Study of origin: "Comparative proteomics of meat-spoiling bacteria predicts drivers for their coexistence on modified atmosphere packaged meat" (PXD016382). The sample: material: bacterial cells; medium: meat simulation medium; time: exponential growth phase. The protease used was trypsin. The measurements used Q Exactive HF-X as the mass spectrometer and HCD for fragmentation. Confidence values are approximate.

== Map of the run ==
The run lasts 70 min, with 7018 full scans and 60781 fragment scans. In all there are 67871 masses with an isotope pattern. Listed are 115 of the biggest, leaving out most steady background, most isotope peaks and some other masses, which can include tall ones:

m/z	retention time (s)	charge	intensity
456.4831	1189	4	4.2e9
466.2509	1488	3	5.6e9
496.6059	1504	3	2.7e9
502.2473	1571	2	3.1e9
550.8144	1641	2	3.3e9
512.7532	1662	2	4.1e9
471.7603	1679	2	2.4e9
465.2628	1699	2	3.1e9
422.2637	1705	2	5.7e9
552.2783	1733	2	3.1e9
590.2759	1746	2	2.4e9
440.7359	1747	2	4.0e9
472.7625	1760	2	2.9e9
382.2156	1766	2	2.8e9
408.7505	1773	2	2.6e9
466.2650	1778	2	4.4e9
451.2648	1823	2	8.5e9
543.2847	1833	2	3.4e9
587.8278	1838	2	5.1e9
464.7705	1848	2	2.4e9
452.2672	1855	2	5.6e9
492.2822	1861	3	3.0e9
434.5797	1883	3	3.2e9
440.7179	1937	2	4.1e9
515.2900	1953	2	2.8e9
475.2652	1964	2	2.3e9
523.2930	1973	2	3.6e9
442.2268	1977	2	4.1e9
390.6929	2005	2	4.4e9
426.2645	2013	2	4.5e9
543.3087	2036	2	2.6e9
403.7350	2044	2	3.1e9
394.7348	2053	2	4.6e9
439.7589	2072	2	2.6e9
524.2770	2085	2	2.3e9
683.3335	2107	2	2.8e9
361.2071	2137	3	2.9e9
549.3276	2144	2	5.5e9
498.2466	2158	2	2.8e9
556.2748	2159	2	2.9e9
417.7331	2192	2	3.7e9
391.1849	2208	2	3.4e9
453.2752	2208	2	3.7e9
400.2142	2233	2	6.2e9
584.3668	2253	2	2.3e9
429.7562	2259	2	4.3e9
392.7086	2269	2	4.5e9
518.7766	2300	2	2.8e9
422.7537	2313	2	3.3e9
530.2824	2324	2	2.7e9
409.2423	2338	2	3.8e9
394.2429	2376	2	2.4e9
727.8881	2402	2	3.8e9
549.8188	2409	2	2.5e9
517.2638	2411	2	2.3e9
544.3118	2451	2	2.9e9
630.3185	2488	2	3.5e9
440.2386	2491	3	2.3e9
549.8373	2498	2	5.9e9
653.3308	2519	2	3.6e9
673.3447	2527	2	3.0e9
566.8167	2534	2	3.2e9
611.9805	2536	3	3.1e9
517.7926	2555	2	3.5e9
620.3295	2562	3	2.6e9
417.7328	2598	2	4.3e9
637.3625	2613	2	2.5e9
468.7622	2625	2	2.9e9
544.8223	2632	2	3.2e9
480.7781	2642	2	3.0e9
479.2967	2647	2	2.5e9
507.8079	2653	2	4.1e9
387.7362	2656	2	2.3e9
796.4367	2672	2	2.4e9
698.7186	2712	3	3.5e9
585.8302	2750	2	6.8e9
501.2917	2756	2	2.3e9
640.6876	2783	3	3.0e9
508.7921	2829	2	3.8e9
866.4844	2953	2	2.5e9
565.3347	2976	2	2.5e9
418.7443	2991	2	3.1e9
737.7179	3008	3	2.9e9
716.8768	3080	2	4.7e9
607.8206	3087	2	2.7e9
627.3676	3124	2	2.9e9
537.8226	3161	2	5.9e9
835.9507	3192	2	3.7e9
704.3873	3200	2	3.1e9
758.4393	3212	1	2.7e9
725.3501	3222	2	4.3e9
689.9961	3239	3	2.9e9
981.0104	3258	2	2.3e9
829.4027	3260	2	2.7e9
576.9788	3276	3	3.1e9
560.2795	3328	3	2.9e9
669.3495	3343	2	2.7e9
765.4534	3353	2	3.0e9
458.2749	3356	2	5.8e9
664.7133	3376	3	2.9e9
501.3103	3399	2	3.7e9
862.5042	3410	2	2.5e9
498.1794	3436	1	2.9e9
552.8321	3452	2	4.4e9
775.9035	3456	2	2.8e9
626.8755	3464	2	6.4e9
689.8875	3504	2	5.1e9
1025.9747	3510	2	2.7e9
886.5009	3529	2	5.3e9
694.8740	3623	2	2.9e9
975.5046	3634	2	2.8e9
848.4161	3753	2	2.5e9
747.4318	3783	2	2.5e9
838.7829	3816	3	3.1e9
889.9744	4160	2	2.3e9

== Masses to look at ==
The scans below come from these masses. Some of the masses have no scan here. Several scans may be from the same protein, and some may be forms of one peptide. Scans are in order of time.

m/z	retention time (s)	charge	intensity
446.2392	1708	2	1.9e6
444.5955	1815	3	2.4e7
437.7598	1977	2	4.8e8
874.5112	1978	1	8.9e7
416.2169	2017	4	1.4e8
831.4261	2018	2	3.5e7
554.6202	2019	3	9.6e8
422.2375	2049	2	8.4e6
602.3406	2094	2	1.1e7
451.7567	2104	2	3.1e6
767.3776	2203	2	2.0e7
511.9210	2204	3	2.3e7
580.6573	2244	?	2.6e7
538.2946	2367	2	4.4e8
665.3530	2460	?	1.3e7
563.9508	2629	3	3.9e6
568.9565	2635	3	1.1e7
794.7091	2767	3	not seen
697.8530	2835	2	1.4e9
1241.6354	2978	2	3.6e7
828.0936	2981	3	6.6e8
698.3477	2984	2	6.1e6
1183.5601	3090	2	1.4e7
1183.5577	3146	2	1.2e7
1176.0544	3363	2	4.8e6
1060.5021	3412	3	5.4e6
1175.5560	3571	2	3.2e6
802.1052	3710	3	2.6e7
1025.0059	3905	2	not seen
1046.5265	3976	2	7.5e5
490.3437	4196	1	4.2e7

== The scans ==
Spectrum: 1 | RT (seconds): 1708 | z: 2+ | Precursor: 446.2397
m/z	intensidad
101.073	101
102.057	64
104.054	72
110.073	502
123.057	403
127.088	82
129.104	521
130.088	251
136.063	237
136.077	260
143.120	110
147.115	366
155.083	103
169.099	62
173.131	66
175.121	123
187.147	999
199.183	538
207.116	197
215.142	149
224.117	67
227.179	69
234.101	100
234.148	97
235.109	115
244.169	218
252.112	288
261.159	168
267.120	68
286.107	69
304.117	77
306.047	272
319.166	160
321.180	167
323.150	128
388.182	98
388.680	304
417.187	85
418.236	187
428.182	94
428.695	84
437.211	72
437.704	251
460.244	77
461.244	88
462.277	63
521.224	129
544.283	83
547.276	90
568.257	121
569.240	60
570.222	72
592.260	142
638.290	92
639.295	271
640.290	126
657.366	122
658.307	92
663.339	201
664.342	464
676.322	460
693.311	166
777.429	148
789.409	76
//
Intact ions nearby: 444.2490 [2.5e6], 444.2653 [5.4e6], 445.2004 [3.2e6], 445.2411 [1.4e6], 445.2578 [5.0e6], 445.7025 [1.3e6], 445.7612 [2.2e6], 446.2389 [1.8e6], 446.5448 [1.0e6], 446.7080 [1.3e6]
Explained peaks: 147.115 y1 +K | 319.166 y3 +GD | 418.236 y4 +V | 547.276 y5 +E | 676.322 y6 +E | 789.409 y7 +L | 215.142 b2 +TL | 129.104 y1-H2O | 130.088 y1-NH3 | 658.307 y6-H2O | 187.147 a2 | 102.057 immonium E
Suggested sequence: TLEEVGDK at M+1
Certainty: fairly confident

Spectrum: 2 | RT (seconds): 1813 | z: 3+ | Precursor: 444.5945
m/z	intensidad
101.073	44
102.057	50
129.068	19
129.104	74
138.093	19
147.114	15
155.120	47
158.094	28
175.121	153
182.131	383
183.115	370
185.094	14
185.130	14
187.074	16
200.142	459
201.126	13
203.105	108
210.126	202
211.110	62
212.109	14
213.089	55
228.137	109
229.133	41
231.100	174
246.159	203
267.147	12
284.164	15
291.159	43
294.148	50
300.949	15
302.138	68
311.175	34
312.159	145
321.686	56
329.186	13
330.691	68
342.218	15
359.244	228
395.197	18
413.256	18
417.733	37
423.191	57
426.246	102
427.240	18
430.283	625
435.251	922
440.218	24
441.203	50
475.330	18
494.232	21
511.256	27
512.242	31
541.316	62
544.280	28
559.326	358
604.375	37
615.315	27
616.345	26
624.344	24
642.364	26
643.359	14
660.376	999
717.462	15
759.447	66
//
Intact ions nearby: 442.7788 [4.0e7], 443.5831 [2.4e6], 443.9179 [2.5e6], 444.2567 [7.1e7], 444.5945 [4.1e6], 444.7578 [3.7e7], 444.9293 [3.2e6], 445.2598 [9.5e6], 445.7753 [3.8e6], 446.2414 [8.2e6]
Explained peaks: 147.114 y1 +K | 475.330 y4 +SLK | 604.375 y5 +E | 717.462 y6 +L | 200.142 b2 +KA | 544.280 b5 +TQD | 615.315 b6 +A | 129.104 y1-H2O | 182.131 b2-H2O | 183.115 b2-NH3 | 284.164 b3-NH3 | 101.073 immonium Q | 102.057 immonium E
Suggested sequence: KATQDALESLKK
Certainty: confident
Looks chimeric with: QVTEALAR (2+), giving 175.121 y1 | 228.137 b2 | 246.159 y2 | 329.186 b3 | 359.244 y3 | 430.283 y4 | 559.326 y5 | 660.376 y6 | 759.447 y7

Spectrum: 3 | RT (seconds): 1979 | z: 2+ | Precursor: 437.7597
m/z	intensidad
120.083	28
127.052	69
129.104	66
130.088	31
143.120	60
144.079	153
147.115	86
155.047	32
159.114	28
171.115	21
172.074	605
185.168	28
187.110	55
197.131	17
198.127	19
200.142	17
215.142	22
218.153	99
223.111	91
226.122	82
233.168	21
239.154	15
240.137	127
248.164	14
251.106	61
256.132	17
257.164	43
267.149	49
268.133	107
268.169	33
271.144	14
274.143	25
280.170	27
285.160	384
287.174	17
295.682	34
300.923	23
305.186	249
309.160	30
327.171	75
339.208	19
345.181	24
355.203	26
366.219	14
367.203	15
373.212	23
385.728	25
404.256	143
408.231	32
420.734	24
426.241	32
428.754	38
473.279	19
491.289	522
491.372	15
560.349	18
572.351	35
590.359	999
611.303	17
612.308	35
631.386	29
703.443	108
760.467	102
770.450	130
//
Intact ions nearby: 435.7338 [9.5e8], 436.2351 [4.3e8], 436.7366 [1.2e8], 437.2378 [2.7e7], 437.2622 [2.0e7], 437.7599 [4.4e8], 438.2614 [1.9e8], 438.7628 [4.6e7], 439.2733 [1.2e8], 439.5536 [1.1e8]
Explained peaks: 147.115 y1 +K | 218.153 y2 +A | 305.186 y3 +S | 404.256 y4 +V | 491.289 y5 +S | 590.359 y6 +V | 295.682 y6²⁺ | 703.443 y7 +I | 760.467 y8 +G | 172.074 b2 +NG | 285.160 b3 +I | 129.104 y1-H2O | 130.088 y1-NH3 | 200.142 y2-H2O | 287.174 y3-H2O | 473.279 y5-H2O | 572.351 y6-H2O | 155.047 b2-NH3 | 267.149 b3-H2O | 268.133 b3-NH3 | 366.219 b4-H2O | 367.203 b4-NH3 | 144.079 a2 | 257.164 a3 | 428.754 prec-H2O²⁺ | 143.120 internal GI-CO | 159.114 internal VS-CO | 171.115 internal GI | 187.110 internal VS | 256.132 internal SVS-H2O | 274.143 internal SVS | 345.181 internal SVSA | 373.212 internal VSVS
Suggested sequence: NGIVSVSAK
Certainty: confident

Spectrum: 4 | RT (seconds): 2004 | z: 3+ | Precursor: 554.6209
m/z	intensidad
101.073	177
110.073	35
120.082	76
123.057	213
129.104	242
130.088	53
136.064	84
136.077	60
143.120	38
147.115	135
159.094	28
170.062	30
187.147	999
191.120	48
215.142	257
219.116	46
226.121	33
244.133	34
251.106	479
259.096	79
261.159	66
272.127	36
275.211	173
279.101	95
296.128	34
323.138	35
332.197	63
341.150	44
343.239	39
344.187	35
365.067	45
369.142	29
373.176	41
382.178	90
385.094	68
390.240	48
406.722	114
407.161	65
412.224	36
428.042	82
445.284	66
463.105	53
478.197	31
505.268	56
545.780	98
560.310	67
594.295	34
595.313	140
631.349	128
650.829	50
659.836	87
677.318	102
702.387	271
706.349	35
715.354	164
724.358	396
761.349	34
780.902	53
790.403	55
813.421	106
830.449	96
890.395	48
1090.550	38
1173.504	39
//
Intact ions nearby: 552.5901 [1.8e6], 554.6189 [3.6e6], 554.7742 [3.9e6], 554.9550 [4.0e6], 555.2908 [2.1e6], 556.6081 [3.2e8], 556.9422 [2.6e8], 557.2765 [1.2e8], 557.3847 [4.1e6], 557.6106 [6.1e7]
Explained peaks: 147.115 y1 +K | 275.211 y2 +K | 390.240 y3 +D | 505.268 y4 +D | 677.318 y6 +GD | 790.403 y7 +L | 1090.550 y10 +GDK | 545.780 y10²⁺ | 595.313 y11²⁺ +V | 659.836 y12²⁺ +E | 724.358 y13²⁺ +E | 780.902 y14²⁺ +L | 215.142 b2 +TL | 344.187 b3 +E | 129.104 y1-H2O | 130.088 y1-NH3 | 244.133 y4-H2O²⁺ | 650.829 y12-H2O²⁺ | 715.354 y13-H2O²⁺ | 187.147 a2 | 259.096 internal EE | 272.127 internal VGD
Suggested sequence: TLEEVGDKLGDDDKK
Certainty: confident
Looks chimeric with: DYQAADLANK (2+), giving 261.159 y2 | 279.101 b2 | 332.197 y3 | 407.161 b3 | 445.284 y4 | 478.197 b4 | 560.310 y5 | 631.349 y6 | 702.387 y7 | 830.449 y8

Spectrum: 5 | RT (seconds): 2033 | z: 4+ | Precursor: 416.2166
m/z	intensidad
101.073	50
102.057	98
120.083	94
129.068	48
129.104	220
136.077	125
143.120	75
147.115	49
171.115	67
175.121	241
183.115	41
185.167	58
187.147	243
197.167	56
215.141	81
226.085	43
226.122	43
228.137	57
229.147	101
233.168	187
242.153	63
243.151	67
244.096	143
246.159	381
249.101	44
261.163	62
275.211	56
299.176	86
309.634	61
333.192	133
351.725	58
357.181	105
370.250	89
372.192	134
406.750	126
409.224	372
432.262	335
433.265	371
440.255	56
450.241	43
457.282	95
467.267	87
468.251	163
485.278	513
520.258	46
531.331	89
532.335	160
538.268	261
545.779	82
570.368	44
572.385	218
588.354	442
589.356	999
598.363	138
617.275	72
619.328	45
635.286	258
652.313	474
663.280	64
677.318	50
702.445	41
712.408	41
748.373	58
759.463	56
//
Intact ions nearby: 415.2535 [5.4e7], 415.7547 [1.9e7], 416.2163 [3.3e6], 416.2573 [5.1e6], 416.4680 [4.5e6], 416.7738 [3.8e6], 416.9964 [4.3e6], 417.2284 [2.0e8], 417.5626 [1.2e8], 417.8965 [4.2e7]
The same neutral mass as scan 4, in a different charge state and at about the same time. The peaks in common include scan 4's b2, y1, y2, y6 and y10²⁺.
Explained peaks: 147.115 y1 +K | 275.211 y2 +K | 677.318 y6 | 545.779 y10²⁺ | 215.141 b2 +TL | 129.104 y1-H2O | 187.147 a2 | 102.057 immonium E
Suggested sequence: TLEEVGDKLGDDDKK
Certainty: fairly confident
Looks chimeric with: AGIGVVASR (2+), giving 129.068 b2 | 175.121 y1 | 242.153 b3 | 299.176 b4 | 333.192 y3 | 432.262 y4 | 531.331 y5 | 588.354 y6

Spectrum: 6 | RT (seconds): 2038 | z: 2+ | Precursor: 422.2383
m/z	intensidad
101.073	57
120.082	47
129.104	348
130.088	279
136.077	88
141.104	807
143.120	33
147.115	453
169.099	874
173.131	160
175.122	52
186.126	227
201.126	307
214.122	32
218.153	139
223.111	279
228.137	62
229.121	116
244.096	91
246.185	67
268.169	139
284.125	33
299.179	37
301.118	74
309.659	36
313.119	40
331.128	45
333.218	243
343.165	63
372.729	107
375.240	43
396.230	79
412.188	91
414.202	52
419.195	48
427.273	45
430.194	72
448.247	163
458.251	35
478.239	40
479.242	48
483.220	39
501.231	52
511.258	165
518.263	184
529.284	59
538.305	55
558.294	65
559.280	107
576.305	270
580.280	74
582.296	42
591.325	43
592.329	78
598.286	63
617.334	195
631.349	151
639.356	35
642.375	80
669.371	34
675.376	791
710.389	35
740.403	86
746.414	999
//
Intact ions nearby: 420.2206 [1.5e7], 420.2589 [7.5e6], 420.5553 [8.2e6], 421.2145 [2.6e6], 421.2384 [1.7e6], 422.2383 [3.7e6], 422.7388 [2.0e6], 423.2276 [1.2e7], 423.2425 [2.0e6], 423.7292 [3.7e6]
Explained peaks: 147.115 y1 +K | 246.185 y2 +V | 333.218 y3 +S | 448.247 y4 +D | 576.305 y5 +Q | 675.376 y6 +V | 746.414 y7 +A | 169.099 b2 +PA | 268.169 b3 +V | 396.230 b4 +Q | 511.258 b5 +D | 598.286 b6 +S | 129.104 y1-H2O | 130.088 y1-NH3 | 558.294 y5-H2O | 559.280 y5-NH3 | 580.280 b6-H2O | 141.104 a2 | 228.137 internal VQ | 244.096 internal QD | 313.119 internal QDS-H2O | 331.128 internal QDS | 343.165 internal VQD | 414.202 internal AVQD | 101.073 immonium Q
Suggested sequence: PAVQDSVK
Certainty: confident

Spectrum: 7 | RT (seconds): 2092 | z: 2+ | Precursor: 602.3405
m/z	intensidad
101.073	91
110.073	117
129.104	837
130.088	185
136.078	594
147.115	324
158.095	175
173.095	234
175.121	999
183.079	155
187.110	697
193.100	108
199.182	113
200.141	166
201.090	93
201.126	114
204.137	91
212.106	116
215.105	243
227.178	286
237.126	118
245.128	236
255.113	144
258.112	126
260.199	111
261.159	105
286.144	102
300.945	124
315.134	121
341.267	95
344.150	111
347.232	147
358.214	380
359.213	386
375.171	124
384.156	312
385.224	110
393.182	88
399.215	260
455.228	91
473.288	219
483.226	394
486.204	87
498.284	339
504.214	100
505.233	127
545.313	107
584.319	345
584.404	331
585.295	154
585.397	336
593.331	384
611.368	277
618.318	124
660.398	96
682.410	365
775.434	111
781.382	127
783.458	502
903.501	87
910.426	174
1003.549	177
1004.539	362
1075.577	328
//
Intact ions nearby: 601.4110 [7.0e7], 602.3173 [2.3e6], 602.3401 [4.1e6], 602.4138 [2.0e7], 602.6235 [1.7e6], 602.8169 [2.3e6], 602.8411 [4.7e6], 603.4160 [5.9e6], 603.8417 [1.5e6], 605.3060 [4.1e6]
Against scan 2, this peptide measures about 128.10 Da lighter. Recurring here: scan 2's b2 and y1. Shifted by that mass: scan 2's y4 to 347.232 (y3 here).
Explained peaks: 147.115 y1 +K | 260.199 y2 +L | 347.232 y3 +S | 660.398 y6 +ALE | 775.434 y7 +D | 903.501 y8 +Q | 1004.539 y9 +T | 1075.577 y10 +A | 200.141 b2 +KA | 129.104 y1-H2O | 130.088 y1-NH3 | 593.331 prec-H2O²⁺ | 101.073 immonium Q
Suggested sequence: KATQDALESLK
Certainty: confident
Looks chimeric with: EAGYTAIVSHR (2+), giving 175.121 y1 | 201.090 b2 | 258.112 b3 | 399.215 y3 | 498.284 y4 | 611.368 y5 | 682.410 y6 | 783.458 y7 | 1003.549 y9

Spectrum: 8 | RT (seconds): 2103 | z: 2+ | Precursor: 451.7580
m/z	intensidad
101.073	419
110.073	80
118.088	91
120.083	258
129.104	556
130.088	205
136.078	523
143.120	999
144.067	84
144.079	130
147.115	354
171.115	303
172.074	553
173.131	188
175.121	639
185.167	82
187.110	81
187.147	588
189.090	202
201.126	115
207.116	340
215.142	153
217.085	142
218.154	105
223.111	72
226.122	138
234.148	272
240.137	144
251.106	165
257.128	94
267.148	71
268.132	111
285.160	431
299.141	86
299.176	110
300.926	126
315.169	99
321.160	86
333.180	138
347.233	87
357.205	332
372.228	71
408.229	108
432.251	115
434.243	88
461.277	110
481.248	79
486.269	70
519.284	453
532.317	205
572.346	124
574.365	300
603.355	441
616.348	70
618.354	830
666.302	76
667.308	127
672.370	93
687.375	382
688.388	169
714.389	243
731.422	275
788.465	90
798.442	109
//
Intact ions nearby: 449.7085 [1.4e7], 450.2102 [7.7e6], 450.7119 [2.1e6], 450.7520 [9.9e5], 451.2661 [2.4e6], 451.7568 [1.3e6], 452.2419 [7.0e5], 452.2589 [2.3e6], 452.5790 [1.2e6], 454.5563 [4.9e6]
Relative to scan 3, this peptide measures about 28.00 Da heavier. Recurring here: that scan's b2, b3, y1 and y2. Shifted by that mass: scan 3's y3 to 333.180, y4 to 432.251, y5 to 519.284, y6 to 618.354, y8 to 788.465.
Explained peaks: 147.115 y1 +K | 218.154 y2 +A | 333.180 y3 +S[Formyl] | 432.251 y4 +V | 519.284 y5 +S | 618.354 y6 +V | 788.465 y8 +GI | 172.074 b2 +NG | 285.160 b3 +I | 129.104 y1-H2O | 130.088 y1-NH3 | 201.126 y2-NH3 | 315.169 y3-H2O | 267.148 b3-H2O | 268.132 b3-NH3 | 144.079 a2
Suggested sequence: NGIVSVS[Formyl]AK
Certainty: fairly confident

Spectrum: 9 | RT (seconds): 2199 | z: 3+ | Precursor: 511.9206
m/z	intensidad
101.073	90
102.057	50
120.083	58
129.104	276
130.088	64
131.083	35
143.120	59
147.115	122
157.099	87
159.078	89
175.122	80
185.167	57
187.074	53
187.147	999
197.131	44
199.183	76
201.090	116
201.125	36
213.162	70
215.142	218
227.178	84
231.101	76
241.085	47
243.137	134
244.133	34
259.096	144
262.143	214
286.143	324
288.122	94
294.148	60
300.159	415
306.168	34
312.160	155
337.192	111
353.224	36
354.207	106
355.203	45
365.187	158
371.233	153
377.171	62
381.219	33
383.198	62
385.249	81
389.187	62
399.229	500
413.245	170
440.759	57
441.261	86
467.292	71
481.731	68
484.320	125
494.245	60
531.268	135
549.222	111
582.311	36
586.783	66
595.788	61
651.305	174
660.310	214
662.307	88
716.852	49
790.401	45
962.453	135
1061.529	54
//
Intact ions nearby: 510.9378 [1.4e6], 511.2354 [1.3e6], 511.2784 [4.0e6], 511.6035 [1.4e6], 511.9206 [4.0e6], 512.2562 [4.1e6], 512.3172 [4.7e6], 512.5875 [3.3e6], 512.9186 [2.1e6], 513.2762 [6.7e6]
Relative to scan 5, the neutral mass is about 128.10 Da lighter. The peaks in common include that scan's b2 and y1. Shifted by that mass, divided by the ion's charge: scan 5's y6 to 549.222 (y5 here), y10²⁺ to 481.731 (y9²⁺ here).
Explained peaks: 147.115 y1 +K | 262.143 y2 +D | 377.171 y3 +D | 549.222 y5 +GD | 662.307 y6 +L | 790.401 y7 +K | 962.453 y9 +GD | 481.731 y9²⁺ | 1061.529 y10 +V | 531.268 y10²⁺ | 595.788 y11²⁺ +E | 660.310 y12²⁺ +E | 716.852 y13²⁺ +L | 215.142 b2 +TL | 129.104 y1-H2O | 130.088 y1-NH3 | 244.133 y2-H2O | 586.783 y11-H2O²⁺ | 651.305 y12-H2O²⁺ | 197.131 b2-H2O | 187.147 a2 | 286.143 internal EVG | 102.057 immonium E
Suggested sequence: TLEEVGDKLGDDDK
Certainty: confident

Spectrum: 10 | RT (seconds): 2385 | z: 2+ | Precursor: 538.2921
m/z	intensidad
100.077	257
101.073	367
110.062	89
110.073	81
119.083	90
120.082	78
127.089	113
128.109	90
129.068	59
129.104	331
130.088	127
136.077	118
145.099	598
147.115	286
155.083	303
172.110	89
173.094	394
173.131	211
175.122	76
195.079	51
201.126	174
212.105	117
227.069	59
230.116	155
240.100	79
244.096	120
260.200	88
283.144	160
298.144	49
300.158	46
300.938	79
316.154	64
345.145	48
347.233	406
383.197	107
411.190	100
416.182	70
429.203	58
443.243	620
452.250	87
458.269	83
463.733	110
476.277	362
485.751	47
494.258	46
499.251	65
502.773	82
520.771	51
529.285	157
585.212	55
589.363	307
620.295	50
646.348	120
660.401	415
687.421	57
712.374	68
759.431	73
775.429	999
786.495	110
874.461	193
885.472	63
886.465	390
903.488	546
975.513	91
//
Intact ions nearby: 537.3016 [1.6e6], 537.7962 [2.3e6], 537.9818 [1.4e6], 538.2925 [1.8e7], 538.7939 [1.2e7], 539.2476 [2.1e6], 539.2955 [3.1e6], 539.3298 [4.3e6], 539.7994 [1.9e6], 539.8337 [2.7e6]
Against scan 7, the neutral mass is about 128.10 Da lighter. The peaks in common include scan 7's y1, y2, y3, y6, y7 and y8.
Explained peaks: 147.115 y1 +K | 260.200 y2 +L | 347.233 y3 +S | 476.277 y4 +E | 589.363 y5 +L | 660.401 y6 +A | 775.429 y7 +D | 903.488 y8 +Q | 452.250 y8²⁺ | 502.773 y9²⁺ +T | 173.094 b2 +AT | 416.182 b4 +QD | 129.104 y1-H2O | 130.088 y1-NH3 | 458.269 y4-H2O | 885.472 y8-H2O | 886.465 y8-NH3 | 443.243 y8-H2O²⁺ | 494.258 y9-NH3²⁺ | 155.083 b2-H2O | 283.144 b3-H2O | 145.099 a2 | 529.285 prec-H2O²⁺ | 212.105 internal TQ-H2O | 230.116 internal TQ | 244.096 internal QD | 300.158 internal DAL | 345.145 internal TQD | 429.203 internal DALE | 101.073 immonium Q
Suggested sequence: ATQDALESLK
Certainty: confident
Looks chimeric with: VTDLAEEVAK (2+), giving 201.126 b2 | 316.154 b3 | 646.348 y6 | 759.431 y7 | 874.461 y8 | 975.513 y9

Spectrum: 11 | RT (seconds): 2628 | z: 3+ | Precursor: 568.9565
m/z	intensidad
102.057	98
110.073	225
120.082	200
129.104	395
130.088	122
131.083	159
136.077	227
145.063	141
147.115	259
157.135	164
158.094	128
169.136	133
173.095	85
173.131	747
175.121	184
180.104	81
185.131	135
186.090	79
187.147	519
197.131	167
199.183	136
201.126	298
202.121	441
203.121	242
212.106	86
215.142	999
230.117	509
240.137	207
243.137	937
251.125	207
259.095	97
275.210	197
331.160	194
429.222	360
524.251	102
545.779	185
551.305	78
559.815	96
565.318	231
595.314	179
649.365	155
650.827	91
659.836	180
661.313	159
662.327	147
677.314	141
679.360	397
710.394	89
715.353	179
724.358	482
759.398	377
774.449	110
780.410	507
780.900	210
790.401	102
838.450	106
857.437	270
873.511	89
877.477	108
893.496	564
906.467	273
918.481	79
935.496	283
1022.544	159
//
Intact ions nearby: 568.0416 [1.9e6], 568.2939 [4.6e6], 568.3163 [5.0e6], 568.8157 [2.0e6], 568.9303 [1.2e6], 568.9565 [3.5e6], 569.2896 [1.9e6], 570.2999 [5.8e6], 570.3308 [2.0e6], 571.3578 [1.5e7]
Against scan 4, the neutral mass is about 43.01 Da heavier. Recurring here: that scan's y2, y6, y7, y10²⁺, y11²⁺, y12²⁺, y13²⁺ and y14²⁺.
Explained peaks: 147.115 y1 +K | 275.210 y2 +K | 677.314 y6 | 790.401 y7 +L | 545.779 y10²⁺ +GDK | 595.314 y11²⁺ +V | 659.836 y12²⁺ +E | 724.358 y13²⁺ +E | 780.900 y14²⁺ +L | 145.063 b1 +[Carbamyl]-T | 129.104 y1-H2O | 130.088 y1-NH3 | 650.827 y12-H2O²⁺ | 715.353 y13-H2O²⁺ | 240.137 b2-H2O | 102.057 immonium E
Suggested sequence: [Carbamyl]-TLEEVGDKLGDDDKK
Certainty: fairly confident

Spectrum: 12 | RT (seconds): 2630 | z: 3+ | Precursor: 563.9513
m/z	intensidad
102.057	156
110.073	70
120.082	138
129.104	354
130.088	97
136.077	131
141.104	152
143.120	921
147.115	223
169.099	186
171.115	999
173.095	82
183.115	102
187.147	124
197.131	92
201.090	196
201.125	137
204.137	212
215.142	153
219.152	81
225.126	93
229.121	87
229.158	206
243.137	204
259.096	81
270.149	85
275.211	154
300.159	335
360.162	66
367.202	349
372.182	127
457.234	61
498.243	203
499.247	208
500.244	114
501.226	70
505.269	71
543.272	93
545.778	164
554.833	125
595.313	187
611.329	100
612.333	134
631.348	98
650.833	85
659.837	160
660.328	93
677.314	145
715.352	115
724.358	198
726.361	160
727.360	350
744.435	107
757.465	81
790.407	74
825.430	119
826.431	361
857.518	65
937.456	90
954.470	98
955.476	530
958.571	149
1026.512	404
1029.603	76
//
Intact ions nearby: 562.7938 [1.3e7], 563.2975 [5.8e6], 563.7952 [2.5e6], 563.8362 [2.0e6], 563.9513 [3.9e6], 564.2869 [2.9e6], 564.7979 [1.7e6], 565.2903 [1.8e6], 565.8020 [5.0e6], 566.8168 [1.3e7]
Relative to scan 4, the neutral mass is about 27.99 Da heavier. Recurring here: that scan's y2, y4, y6, y7, y10²⁺, y11²⁺, y12²⁺ and y13²⁺. Moved by the same mass: that scan's b2 to 243.137, b3 to 372.182.
Explained peaks: 147.115 y1 +K | 275.211 y2 +K | 505.269 y4 +DD | 677.314 y6 +GD | 790.407 y7 +L | 545.778 y10²⁺ +GDK | 595.313 y11²⁺ +V | 659.837 y12²⁺ +E | 724.358 y13²⁺ +E | 243.137 b2 +[Formyl]-TL | 372.182 b3 +E | 501.226 b4 +E | 129.104 y1-H2O | 130.088 y1-NH3 | 650.833 y12-H2O²⁺ | 715.352 y13-H2O²⁺ | 225.126 b2-H2O | 102.057 a1 | 215.142 a2
Suggested sequence: [Formyl]-TLEEVGDKLGDDDKK
Certainty: tentative
Alternative assignments: T[Formyl]LEEVGDKLGDDDKK (doubtful)
Positional isomers that this scan does not fully resolve.

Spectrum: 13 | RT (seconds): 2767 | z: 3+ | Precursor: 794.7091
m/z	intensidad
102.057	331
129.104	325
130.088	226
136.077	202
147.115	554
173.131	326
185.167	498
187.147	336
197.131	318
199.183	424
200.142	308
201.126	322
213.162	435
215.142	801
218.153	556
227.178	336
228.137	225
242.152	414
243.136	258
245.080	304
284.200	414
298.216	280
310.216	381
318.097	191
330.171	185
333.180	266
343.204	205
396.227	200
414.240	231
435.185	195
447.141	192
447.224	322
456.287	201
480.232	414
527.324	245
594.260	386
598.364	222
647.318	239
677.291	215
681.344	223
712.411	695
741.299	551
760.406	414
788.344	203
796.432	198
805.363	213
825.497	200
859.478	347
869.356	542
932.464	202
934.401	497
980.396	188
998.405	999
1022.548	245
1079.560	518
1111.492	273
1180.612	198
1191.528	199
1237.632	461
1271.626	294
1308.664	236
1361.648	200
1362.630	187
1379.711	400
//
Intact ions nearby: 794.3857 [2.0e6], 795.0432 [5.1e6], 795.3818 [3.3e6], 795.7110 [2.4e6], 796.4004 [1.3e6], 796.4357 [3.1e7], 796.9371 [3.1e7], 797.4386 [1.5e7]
Explained peaks: 147.115 y1 +K | 218.153 y2 +A | 333.180 y3 +D | 447.224 y4 +N | 594.260 y5 +M[Oxidation] | 741.299 y6 +M[Oxidation] | 869.356 y7 +Q | 435.185 y7²⁺ | 998.405 y8 +E | 1111.492 y9 +I | 215.142 b2 +IT | 456.287 b4 +IQ | 527.324 b5 +A | 598.364 b6 +A | 712.411 b8 +GG | 825.497 b9 +L | 1271.626 b13 | 129.104 y1-H2O | 130.088 y1-NH3 | 200.142 y2-H2O | 201.126 y2-NH3 | 805.363 y7-CH4SO | 934.401 y8-CH4SO | 980.396 y8-H2O | 197.131 b2-H2O | 310.216 b3-H2O | 187.147 a2 | 228.137 internal GGL | 242.152 internal IQ | 243.136 internal EI | 245.080 internal DE | 318.097 internal SDD | 343.204 internal TIQ | 414.240 internal TIQA | 447.141 internal SDDE | 102.057 immonium E
Suggested sequence: ITIQAAGGLSDDEIEQM[Oxidation]M[Oxidation]NDAK
Certainty: confident

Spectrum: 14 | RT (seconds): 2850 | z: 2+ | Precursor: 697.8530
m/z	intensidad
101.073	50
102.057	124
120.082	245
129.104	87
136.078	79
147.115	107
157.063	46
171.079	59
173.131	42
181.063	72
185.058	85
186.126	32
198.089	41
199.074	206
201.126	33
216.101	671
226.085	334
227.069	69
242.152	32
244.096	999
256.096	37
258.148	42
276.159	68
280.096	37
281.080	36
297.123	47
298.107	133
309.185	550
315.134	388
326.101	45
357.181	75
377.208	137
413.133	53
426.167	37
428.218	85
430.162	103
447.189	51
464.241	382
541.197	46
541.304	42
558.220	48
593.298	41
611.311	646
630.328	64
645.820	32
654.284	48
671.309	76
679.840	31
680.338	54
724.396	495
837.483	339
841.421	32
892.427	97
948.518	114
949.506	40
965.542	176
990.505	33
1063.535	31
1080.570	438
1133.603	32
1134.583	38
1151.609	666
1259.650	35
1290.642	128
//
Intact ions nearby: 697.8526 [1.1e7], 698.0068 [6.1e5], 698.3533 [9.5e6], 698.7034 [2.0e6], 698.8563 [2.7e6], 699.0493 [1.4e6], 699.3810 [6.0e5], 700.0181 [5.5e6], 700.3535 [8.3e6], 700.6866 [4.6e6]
Explained peaks: 147.115 y1 +K | 276.159 y2 +E | 377.208 y3 +T | 464.241 y4 +S | 611.311 y5 +F | 724.396 y6 +I | 837.483 y7 +L | 965.542 y8 +Q | 1080.570 y9 +D | 1151.609 y10 +A | 244.096 b2 +NE | 315.134 b3 +A | 430.162 b4 +D | 558.220 b5 +Q | 671.309 b6 +L | 129.104 y1-H2O | 258.148 y2-H2O | 593.298 y5-H2O | 948.518 y8-NH3 | 1063.535 y9-NH3 | 1133.603 y10-H2O | 1134.583 y10-NH3 | 226.085 b2-H2O | 227.069 b2-NH3 | 297.123 b3-H2O | 298.107 b3-NH3 | 413.133 b4-NH3 | 541.197 b5-NH3 | 654.284 b6-NH3 | 216.101 a2 | 242.152 internal QL | 357.181 internal DQL | 428.218 internal ADQL | 101.073 immonium Q | 102.057 immonium E | 120.082 immonium F
Suggested sequence: NEADQLIFSTEK
Certainty: confident

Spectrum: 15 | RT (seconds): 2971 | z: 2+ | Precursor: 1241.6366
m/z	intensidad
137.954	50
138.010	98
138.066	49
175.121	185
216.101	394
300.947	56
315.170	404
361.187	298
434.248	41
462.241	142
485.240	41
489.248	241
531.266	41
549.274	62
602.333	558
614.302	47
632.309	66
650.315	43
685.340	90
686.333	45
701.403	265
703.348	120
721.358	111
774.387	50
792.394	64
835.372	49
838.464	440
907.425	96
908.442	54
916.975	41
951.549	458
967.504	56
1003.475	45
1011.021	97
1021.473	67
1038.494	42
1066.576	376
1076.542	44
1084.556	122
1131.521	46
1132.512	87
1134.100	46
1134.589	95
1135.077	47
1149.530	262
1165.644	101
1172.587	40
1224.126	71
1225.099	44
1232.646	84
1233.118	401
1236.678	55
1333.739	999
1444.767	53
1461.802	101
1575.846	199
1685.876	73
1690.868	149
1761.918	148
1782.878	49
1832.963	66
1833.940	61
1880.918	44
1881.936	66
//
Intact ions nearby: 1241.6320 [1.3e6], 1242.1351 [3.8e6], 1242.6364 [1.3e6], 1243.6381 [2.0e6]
Explained peaks: 175.121 y1 +R | 361.187 y3 +GE | 489.248 y4 +Q | 602.333 y5 +L | 701.403 y6 +V | 838.464 y7 +H | 951.549 y8 +I | 1066.576 y9 +D | 1165.644 y10 +V | 1236.678 y11 +A | 1333.739 y12 +P | 1461.802 y13 +Q | 1575.846 y14 +N | 1690.868 y15 +D | 1761.918 y16 +A | 1832.963 y17 +A | 916.975 y17²⁺ | 967.504 y18²⁺ +T | 1011.021 y19²⁺ +S | 1084.556 y20²⁺ +F | 1134.100 y21²⁺ +V | 216.101 b2 +SQ | 315.170 b3 +V | 462.241 b4 +F | 549.274 b5 +S | 650.315 b6 +T | 721.358 b7 +A | 792.394 b8 +A | 907.425 b9 +D | 1021.473 b10 +N | 1149.530 b11 +Q | 1880.918 b18 | 1444.767 y13-NH3 | 531.266 b5-H2O | 632.309 b6-H2O | 703.348 b7-H2O | 774.387 b8-H2O | 1131.521 b11-H2O | 1132.512 b11-NH3 | 434.248 a4 | 1233.118 prec-NH3²⁺ | 1881.936 b18 M+1
Suggested sequence: SQVFSTAADNQPAVDIHVLQGER
Certainty: confident

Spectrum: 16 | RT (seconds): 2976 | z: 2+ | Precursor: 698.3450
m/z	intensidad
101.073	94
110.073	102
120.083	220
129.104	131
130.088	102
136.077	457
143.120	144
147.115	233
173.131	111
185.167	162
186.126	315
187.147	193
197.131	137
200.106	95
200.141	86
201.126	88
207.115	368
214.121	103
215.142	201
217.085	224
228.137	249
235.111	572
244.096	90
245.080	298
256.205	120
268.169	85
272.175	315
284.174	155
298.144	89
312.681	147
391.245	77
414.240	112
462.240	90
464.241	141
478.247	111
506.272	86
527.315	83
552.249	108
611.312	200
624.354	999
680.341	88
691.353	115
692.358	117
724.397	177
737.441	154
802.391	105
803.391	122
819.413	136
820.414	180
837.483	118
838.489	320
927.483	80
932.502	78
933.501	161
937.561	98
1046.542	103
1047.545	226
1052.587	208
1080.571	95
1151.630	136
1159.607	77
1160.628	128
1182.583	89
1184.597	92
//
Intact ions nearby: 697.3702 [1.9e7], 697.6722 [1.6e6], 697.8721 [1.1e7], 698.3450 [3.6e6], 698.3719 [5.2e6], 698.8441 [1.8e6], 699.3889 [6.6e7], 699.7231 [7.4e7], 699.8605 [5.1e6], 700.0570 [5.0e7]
Relative to scan 14, this peptide measures about 0.98 Da heavier. The peaks in common include that scan's y1, y4, y5, y6, y7 and y9. Shifted by that mass: that scan's b2 to 245.080.
Explained peaks: 147.115 y1 +K | 464.241 y4 +STE | 611.312 y5 +F | 724.397 y6 +I | 837.483 y7 +L | 1080.571 y9 +DQ | 245.080 b2 +N[Deamidated]E | 129.104 y1-H2O | 130.088 y1-NH3 | 217.085 a2 | 101.073 immonium Q | 120.083 immonium F
Suggested sequence: N[Deamidated]EADQLIFSTEK
Certainty: confident

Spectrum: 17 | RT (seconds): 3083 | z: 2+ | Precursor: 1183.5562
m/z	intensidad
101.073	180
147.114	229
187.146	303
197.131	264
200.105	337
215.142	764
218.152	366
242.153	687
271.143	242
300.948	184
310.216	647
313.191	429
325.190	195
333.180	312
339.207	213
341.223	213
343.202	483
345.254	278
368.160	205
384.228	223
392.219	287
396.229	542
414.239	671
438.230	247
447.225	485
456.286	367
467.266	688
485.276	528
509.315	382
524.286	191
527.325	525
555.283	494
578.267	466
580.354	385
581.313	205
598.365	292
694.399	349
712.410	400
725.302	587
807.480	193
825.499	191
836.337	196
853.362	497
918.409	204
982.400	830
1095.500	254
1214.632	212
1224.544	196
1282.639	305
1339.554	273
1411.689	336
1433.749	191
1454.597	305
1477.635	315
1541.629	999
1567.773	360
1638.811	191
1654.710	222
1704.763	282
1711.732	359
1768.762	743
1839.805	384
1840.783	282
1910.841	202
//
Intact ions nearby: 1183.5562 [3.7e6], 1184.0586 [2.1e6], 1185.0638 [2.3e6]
Relative to scan 13, this peptide measures about 16.01 Da lighter. Shared peaks include that scan's b5, b6, b8, b9, y1, y2, y3 and y4. Shifted by that mass: scan 13's y5 to 578.267, y6 to 725.302, y7 to 853.362, y8 to 982.400, y9 to 1095.500.
Explained peaks: 147.114 y1 +K | 218.152 y2 +A | 333.180 y3 +D | 447.225 y4 +N | 578.267 y5 +M | 725.302 y6 +M[Oxidation] | 853.362 y7 +Q | 982.400 y8 +E | 1095.500 y9 +I | 1224.544 y10 +E | 1339.554 y11 +D | 1454.597 y12 +D | 1541.629 y13 +S | 1654.710 y14 +L | 1711.732 y15 +G | 1768.762 y16 +G | 1839.805 y17 +A | 1910.841 y18 +A | 215.142 b2 +IT | 456.286 b4 +IQ | 527.325 b5 +A | 598.365 b6 +A | 712.410 b8 +GG | 825.499 b9 +L | 836.337 y7-NH3 | 918.409 y8-CH4SO | 1477.635 y13-CH4SO | 1704.763 y16-CH4SO | 197.131 b2-H2O | 310.216 b3-H2O | 509.315 b5-H2O | 580.354 b6-H2O | 694.399 b8-H2O | 807.480 b9-H2O | 187.146 a2 | 200.105 internal QA | 242.153 internal IQ | 271.143 internal QAA | 313.191 internal IQA | 325.190 internal TIQ-H2O | 343.202 internal TIQ | 384.228 internal IQAA | 414.239 internal TIQA | 101.073 immonium Q
Suggested sequence: ITIQAAGGLSDDEIEQM[Oxidation]MNDAK
Certainty: fairly confident

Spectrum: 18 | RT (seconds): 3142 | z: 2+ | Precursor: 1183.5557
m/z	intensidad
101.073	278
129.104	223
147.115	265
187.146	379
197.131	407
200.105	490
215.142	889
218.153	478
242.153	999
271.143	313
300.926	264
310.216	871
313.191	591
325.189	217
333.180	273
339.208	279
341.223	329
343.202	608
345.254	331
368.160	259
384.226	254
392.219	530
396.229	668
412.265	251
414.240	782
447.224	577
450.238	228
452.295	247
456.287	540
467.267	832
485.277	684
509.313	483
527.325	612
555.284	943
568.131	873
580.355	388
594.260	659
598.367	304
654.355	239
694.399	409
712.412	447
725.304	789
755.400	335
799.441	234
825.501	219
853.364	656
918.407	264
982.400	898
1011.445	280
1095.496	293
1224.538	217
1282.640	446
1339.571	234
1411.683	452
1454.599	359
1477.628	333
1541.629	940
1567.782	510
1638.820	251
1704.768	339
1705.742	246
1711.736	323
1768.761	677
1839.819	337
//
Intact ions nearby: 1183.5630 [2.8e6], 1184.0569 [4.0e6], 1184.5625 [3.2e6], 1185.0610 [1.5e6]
The same precursor as scan 17. A modification may sit on another residue here, which would move the fragments between the two sites. Recurring here: scan 17's y8, y9, y10, y11, y12, y13, y15 and y16.
Explained peaks: 147.115 y1 +K | 218.153 y2 +A | 333.180 y3 +D | 447.224 y4 +N | 594.260 y5 +M[Oxidation] | 725.304 y6 +M | 853.364 y7 +Q | 982.400 y8 +E | 1095.496 y9 +I | 1224.538 y10 +E | 1339.571 y11 +D | 1454.599 y12 +D | 1541.629 y13 +S | 1711.736 y15 +GL | 1768.761 y16 +G | 215.142 b2 +IT | 456.287 b4 +IQ | 527.325 b5 +A | 598.367 b6 +A | 712.412 b8 +GG | 825.501 b9 +L | 129.104 y1-H2O | 918.407 y8-CH4SO | 1477.628 y13-CH4SO | 1704.768 y16-CH4SO | 1011.445 y19-NH3²⁺ | 197.131 b2-H2O | 310.216 b3-H2O | 509.313 b5-H2O | 580.355 b6-H2O | 694.399 b8-H2O | 187.146 a2 | 200.105 internal QA | 242.153 internal IQ | 271.143 internal QAA | 313.191 internal IQA | 325.189 internal TIQ-H2O | 343.202 internal TIQ | 384.226 internal IQAA | 414.240 internal TIQA | 101.073 immonium Q
Suggested sequence: ITIQAAGGLSDDEIEQMM[Oxidation]NDAK
Certainty: fairly confident

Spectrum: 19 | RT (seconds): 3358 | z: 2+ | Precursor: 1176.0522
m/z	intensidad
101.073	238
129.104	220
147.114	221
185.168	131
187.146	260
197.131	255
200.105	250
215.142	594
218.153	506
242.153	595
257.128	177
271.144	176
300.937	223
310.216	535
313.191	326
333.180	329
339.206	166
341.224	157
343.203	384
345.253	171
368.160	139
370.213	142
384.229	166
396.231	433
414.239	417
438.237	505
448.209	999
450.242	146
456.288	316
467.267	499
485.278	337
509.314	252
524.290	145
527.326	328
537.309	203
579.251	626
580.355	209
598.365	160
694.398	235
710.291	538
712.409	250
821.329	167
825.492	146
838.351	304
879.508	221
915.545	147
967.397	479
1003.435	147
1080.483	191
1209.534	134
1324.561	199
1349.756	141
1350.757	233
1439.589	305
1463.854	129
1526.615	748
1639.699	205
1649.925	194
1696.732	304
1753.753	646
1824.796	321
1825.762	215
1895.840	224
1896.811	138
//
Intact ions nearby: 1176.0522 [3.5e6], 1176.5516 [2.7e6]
Relative to scan 18, the neutral mass is about 15.01 Da lighter. Recurring here: scan 18's b4, b5, b6, b8, b9, y1, y2 and y3. Moved by the same mass: scan 18's y5 to 579.251, y6 to 710.291, y7 to 838.351, y8 to 967.397, y9 to 1080.483.
Explained peaks: 147.114 y1 +K | 218.153 y2 +A | 333.180 y3 +D | 448.209 y4 +N[Deamidated] | 579.251 y5 +M | 710.291 y6 +M | 838.351 y7 +Q | 967.397 y8 +E | 1080.483 y9 +I | 1209.534 y10 +E | 1324.561 y11 +D | 1439.589 y12 +D | 1526.615 y13 +S | 1639.699 y14 +L | 1696.732 y15 +G | 1753.753 y16 +G | 1824.796 y17 +A | 1895.840 y18 +A | 215.142 b2 +IT | 456.288 b4 +IQ | 527.326 b5 +A | 598.365 b6 +A | 712.409 b8 +GG | 825.492 b9 +L | 129.104 y1-H2O | 821.329 y7-NH3 | 1003.435 y19-H2O²⁺ | 197.131 b2-H2O | 310.216 b3-H2O | 509.314 b5-H2O | 580.355 b6-H2O | 694.398 b8-H2O | 187.146 a2 | 200.105 internal QA | 242.153 internal IQ | 257.128 internal AAGG | 271.144 internal QAA | 313.191 internal IQA | 343.203 internal TIQ | 384.229 internal IQAA | 414.239 internal TIQA | 101.073 immonium Q
Suggested sequence: ITIQAAGGLSDDEIEQMMN[Deamidated]DAK
Certainty: confident

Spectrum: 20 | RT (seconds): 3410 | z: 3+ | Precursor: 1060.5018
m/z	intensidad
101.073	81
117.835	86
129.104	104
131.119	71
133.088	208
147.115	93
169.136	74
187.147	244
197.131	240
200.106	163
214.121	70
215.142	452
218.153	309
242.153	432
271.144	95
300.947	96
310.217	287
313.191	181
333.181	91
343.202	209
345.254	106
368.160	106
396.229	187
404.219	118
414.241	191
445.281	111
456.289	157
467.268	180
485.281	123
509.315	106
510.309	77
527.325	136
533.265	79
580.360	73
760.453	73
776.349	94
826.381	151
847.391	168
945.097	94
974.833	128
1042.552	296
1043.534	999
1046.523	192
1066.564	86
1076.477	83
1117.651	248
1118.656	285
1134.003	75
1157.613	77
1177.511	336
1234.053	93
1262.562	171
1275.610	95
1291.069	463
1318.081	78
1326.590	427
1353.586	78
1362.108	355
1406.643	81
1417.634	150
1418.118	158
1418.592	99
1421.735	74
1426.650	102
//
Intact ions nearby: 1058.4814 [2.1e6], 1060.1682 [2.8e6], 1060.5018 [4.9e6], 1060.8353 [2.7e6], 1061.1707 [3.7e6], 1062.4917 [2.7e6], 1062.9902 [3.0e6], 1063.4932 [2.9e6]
Explained peaks: 147.115 y1 +K | 218.153 y2 +A | 333.181 y3 +D | 404.219 y4 +A | 533.265 y5 +E | 776.349 y7 +NE | 847.391 y8 +A | 1046.523 y10 +AK | 1275.610 y12 +ND | 1406.643 y13 +M | 1076.477 y19²⁺ | 1177.511 y21²⁺ +SD | 1234.053 y22²⁺ +L | 1262.562 y23²⁺ +G | 1291.069 y24²⁺ +G | 1326.590 y25²⁺ +A | 1362.108 y26²⁺ +A | 215.142 b2 +IT | 456.289 b4 +IQ | 527.325 b5 +A | 129.104 y1-H2O | 1318.081 y25-NH3²⁺ | 1353.586 y26-NH3²⁺ | 1417.634 y27-NH3²⁺ | 197.131 b2-H2O | 310.217 b3-H2O | 509.315 b5-H2O | 187.147 a2 | 200.106 internal QA | 242.153 internal IQ | 271.144 internal QAA | 313.191 internal IQA | 343.202 internal TIQ | 414.241 internal TIQA | 101.073 immonium Q
Suggested sequence: ITIQAAGGLSDDEIEQMMNDAKANEEADAK at M+1
Certainty: confident

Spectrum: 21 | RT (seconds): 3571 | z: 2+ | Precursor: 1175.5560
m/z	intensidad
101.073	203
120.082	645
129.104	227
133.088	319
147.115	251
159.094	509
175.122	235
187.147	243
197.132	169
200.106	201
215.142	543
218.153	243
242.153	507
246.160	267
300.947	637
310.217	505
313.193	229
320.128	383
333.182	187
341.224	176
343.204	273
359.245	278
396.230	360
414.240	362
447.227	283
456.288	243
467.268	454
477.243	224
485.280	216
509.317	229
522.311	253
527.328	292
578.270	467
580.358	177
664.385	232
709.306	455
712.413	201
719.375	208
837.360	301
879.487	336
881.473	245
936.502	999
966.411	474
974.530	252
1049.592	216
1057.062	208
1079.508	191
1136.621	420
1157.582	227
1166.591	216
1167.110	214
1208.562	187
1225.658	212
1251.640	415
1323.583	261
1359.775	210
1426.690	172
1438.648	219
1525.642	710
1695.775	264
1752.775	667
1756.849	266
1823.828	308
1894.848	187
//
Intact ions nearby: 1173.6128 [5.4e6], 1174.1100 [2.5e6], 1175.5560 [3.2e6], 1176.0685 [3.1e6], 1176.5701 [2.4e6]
Against scan 19, this peptide measures about 0.99 Da lighter. Recurring here: scan 19's b2, b4, b5, b8, y1, y2 and y3. Moved by the same mass: scan 19's y4 to 447.227, y5 to 578.270, y6 to 709.306, y7 to 837.360, y8 to 966.411.
Explained peaks: 147.115 y1 +K | 218.153 y2 +A | 333.182 y3 +D | 447.227 y4 +N | 578.270 y5 +M | 709.306 y6 +M | 837.360 y7 +Q | 966.411 y8 +E | 1079.508 y9 +I | 1208.562 y10 +E | 1323.583 y11 +D | 1525.642 y13 +SD | 1752.775 y16 +GGL | 1823.828 y17 +A | 1894.848 y18 +A | 215.142 b2 +IT | 456.288 b4 +IQ | 527.328 b5 +A | 712.413 b8 +AGG | 129.104 y1-H2O | 197.132 b2-H2O | 310.217 b3-H2O | 509.317 b5-H2O | 580.358 b6-H2O | 187.147 a2 | 200.106 internal AAG | 313.193 internal IQA | 343.204 internal TIQ | 414.240 internal TIQA | 101.073 immonium Q
Suggested sequence: ITIQAAGGLSDDEIEQMMNDAK
Certainty: fairly confident

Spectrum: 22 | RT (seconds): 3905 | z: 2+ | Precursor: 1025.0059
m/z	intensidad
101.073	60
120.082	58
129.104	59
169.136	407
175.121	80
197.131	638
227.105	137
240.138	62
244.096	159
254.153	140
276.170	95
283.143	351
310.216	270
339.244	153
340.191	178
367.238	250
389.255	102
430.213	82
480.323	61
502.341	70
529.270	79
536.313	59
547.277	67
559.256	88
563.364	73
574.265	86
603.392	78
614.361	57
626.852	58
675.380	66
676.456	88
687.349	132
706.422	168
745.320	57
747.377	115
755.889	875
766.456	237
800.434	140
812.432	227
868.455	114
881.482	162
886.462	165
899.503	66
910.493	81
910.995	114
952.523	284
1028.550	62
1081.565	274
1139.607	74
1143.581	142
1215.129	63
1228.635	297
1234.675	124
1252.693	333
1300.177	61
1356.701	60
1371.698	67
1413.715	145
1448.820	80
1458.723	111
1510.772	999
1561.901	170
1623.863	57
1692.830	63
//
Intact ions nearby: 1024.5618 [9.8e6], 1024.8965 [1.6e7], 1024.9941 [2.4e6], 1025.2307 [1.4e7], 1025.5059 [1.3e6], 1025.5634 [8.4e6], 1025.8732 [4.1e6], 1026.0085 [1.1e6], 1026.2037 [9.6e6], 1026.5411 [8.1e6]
Explained peaks: 175.121 y1 +R | 276.170 y2 +T | 574.265 y6 | 687.349 y7 +L | 800.434 y8 +I | 899.503 y9 +V | 1028.550 y10 +E | 1143.581 y11 +D | 1371.698 y13 +DI | 1458.723 y14 +S | 1692.830 y16 +SF | 244.096 b3 +DAG | 120.082 immonium F
Suggested sequence: DAGLSFSDIDEVILN[Ammonia-loss]GGSTR
Certainty: doubtful

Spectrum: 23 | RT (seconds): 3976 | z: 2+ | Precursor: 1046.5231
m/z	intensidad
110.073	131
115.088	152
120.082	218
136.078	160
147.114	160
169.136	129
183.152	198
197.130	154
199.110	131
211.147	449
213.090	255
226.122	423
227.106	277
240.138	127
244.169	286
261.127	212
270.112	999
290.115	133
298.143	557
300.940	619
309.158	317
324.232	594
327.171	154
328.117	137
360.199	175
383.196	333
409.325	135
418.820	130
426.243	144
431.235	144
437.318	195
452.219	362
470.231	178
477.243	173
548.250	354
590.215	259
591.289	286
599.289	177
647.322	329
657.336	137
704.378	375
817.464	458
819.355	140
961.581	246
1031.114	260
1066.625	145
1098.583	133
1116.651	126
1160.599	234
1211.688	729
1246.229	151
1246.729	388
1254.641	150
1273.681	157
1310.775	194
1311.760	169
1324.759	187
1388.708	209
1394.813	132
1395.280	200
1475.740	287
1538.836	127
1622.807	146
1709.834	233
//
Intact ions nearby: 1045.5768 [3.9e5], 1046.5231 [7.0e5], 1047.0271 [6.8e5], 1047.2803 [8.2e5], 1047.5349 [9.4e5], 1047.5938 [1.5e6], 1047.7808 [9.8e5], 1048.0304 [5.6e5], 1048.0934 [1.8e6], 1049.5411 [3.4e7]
Explained peaks: 477.243 y5 | 591.289 y6 +N | 704.378 y7 +L | 817.464 y8 +I | 1160.599 y11 +DEV | 1273.681 y12 +I | 1388.708 y13 +D | 1475.740 y14 +S | 1622.807 y15 +F | 1709.834 y16 +S | 213.090 b2 +[Delta:H(2)C(2)]-DA | 270.112 b3 +G | 383.196 b4 +L | 470.231 b5 +S | 819.355 b8 +FSD | 452.219 b5-H2O | 599.289 b6-H2O | 120.082 immonium F
Suggested sequence: [Delta:H(2)C(2)]-DAGLSFSDIDEVILNGGSTR
Certainty: fairly confident

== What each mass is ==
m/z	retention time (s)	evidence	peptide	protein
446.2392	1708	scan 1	TLEEVGDK at M+1	dnaK
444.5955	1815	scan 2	KATQDALESLKK	dnaK
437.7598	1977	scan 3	NGIVSVSAK	dnaK
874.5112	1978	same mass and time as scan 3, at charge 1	NGIVSVSAK	dnaK
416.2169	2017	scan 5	TLEEVGDKLGDDDKK	dnaK
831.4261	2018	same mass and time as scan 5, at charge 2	TLEEVGDKLGDDDKK	dnaK
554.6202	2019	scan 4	TLEEVGDKLGDDDKK	dnaK
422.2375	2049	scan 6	PAVQDSVK	dnaK
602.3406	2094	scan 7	KATQDALESLK	dnaK
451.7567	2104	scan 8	NGIVSVS[Formyl]AK	dnaK
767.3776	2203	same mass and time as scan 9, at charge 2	TLEEVGDKLGDDDK	dnaK
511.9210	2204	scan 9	TLEEVGDKLGDDDK	dnaK
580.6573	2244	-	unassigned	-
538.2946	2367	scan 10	ATQDALESLK	dnaK
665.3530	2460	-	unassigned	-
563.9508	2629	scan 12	[Formyl]-TLEEVGDKLGDDDKK (site uncertain)	dnaK
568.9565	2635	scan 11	[Carbamyl]-TLEEVGDKLGDDDKK	dnaK
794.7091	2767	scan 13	ITIQAAGGLSDDEIEQM[Oxidation]M[Oxidation]NDAK	dnaK
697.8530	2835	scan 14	NEADQLIFSTEK	dnaK
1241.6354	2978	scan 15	SQVFSTAADNQPAVDIHVLQGER	dnaK
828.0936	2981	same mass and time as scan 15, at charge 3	SQVFSTAADNQPAVDIHVLQGER	dnaK
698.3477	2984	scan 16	N[Deamidated]EADQLIFSTEK	dnaK
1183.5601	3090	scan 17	ITIQAAGGLSDDEIEQM[Oxidation]MNDAK	dnaK
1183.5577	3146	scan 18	ITIQAAGGLSDDEIEQMM[Oxidation]NDAK	dnaK
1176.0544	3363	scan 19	ITIQAAGGLSDDEIEQMMN[Deamidated]DAK	dnaK
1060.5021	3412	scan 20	ITIQAAGGLSDDEIEQMMNDAKANEEADAK at M+1	dnaK
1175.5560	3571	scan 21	ITIQAAGGLSDDEIEQMMNDAK	dnaK
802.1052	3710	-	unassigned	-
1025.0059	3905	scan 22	DAGLSFSDIDEVILN[Ammonia-loss]GGSTR (only a guess)	dnaK, if the peptide is right
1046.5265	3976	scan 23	[Delta:H(2)C(2)]-DAGLSFSDIDEVILNGGSTR	dnaK
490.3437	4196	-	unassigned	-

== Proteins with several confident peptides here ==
- Scans 1, 2, 3, 4, 5, 6, 7, 8, 9, 10, 11, 12, 13, 14, 15, 16, 17, 18, 19, 20, 21 and 23: 13 peptides of Chaperone protein DnaK (dnaK, A0AB35FWL2). These scans cover residues 297-316, 318-325, 394-416, 452-460, 470-499 and 508-545 of its 614 residues. Scan 22 may belong here too.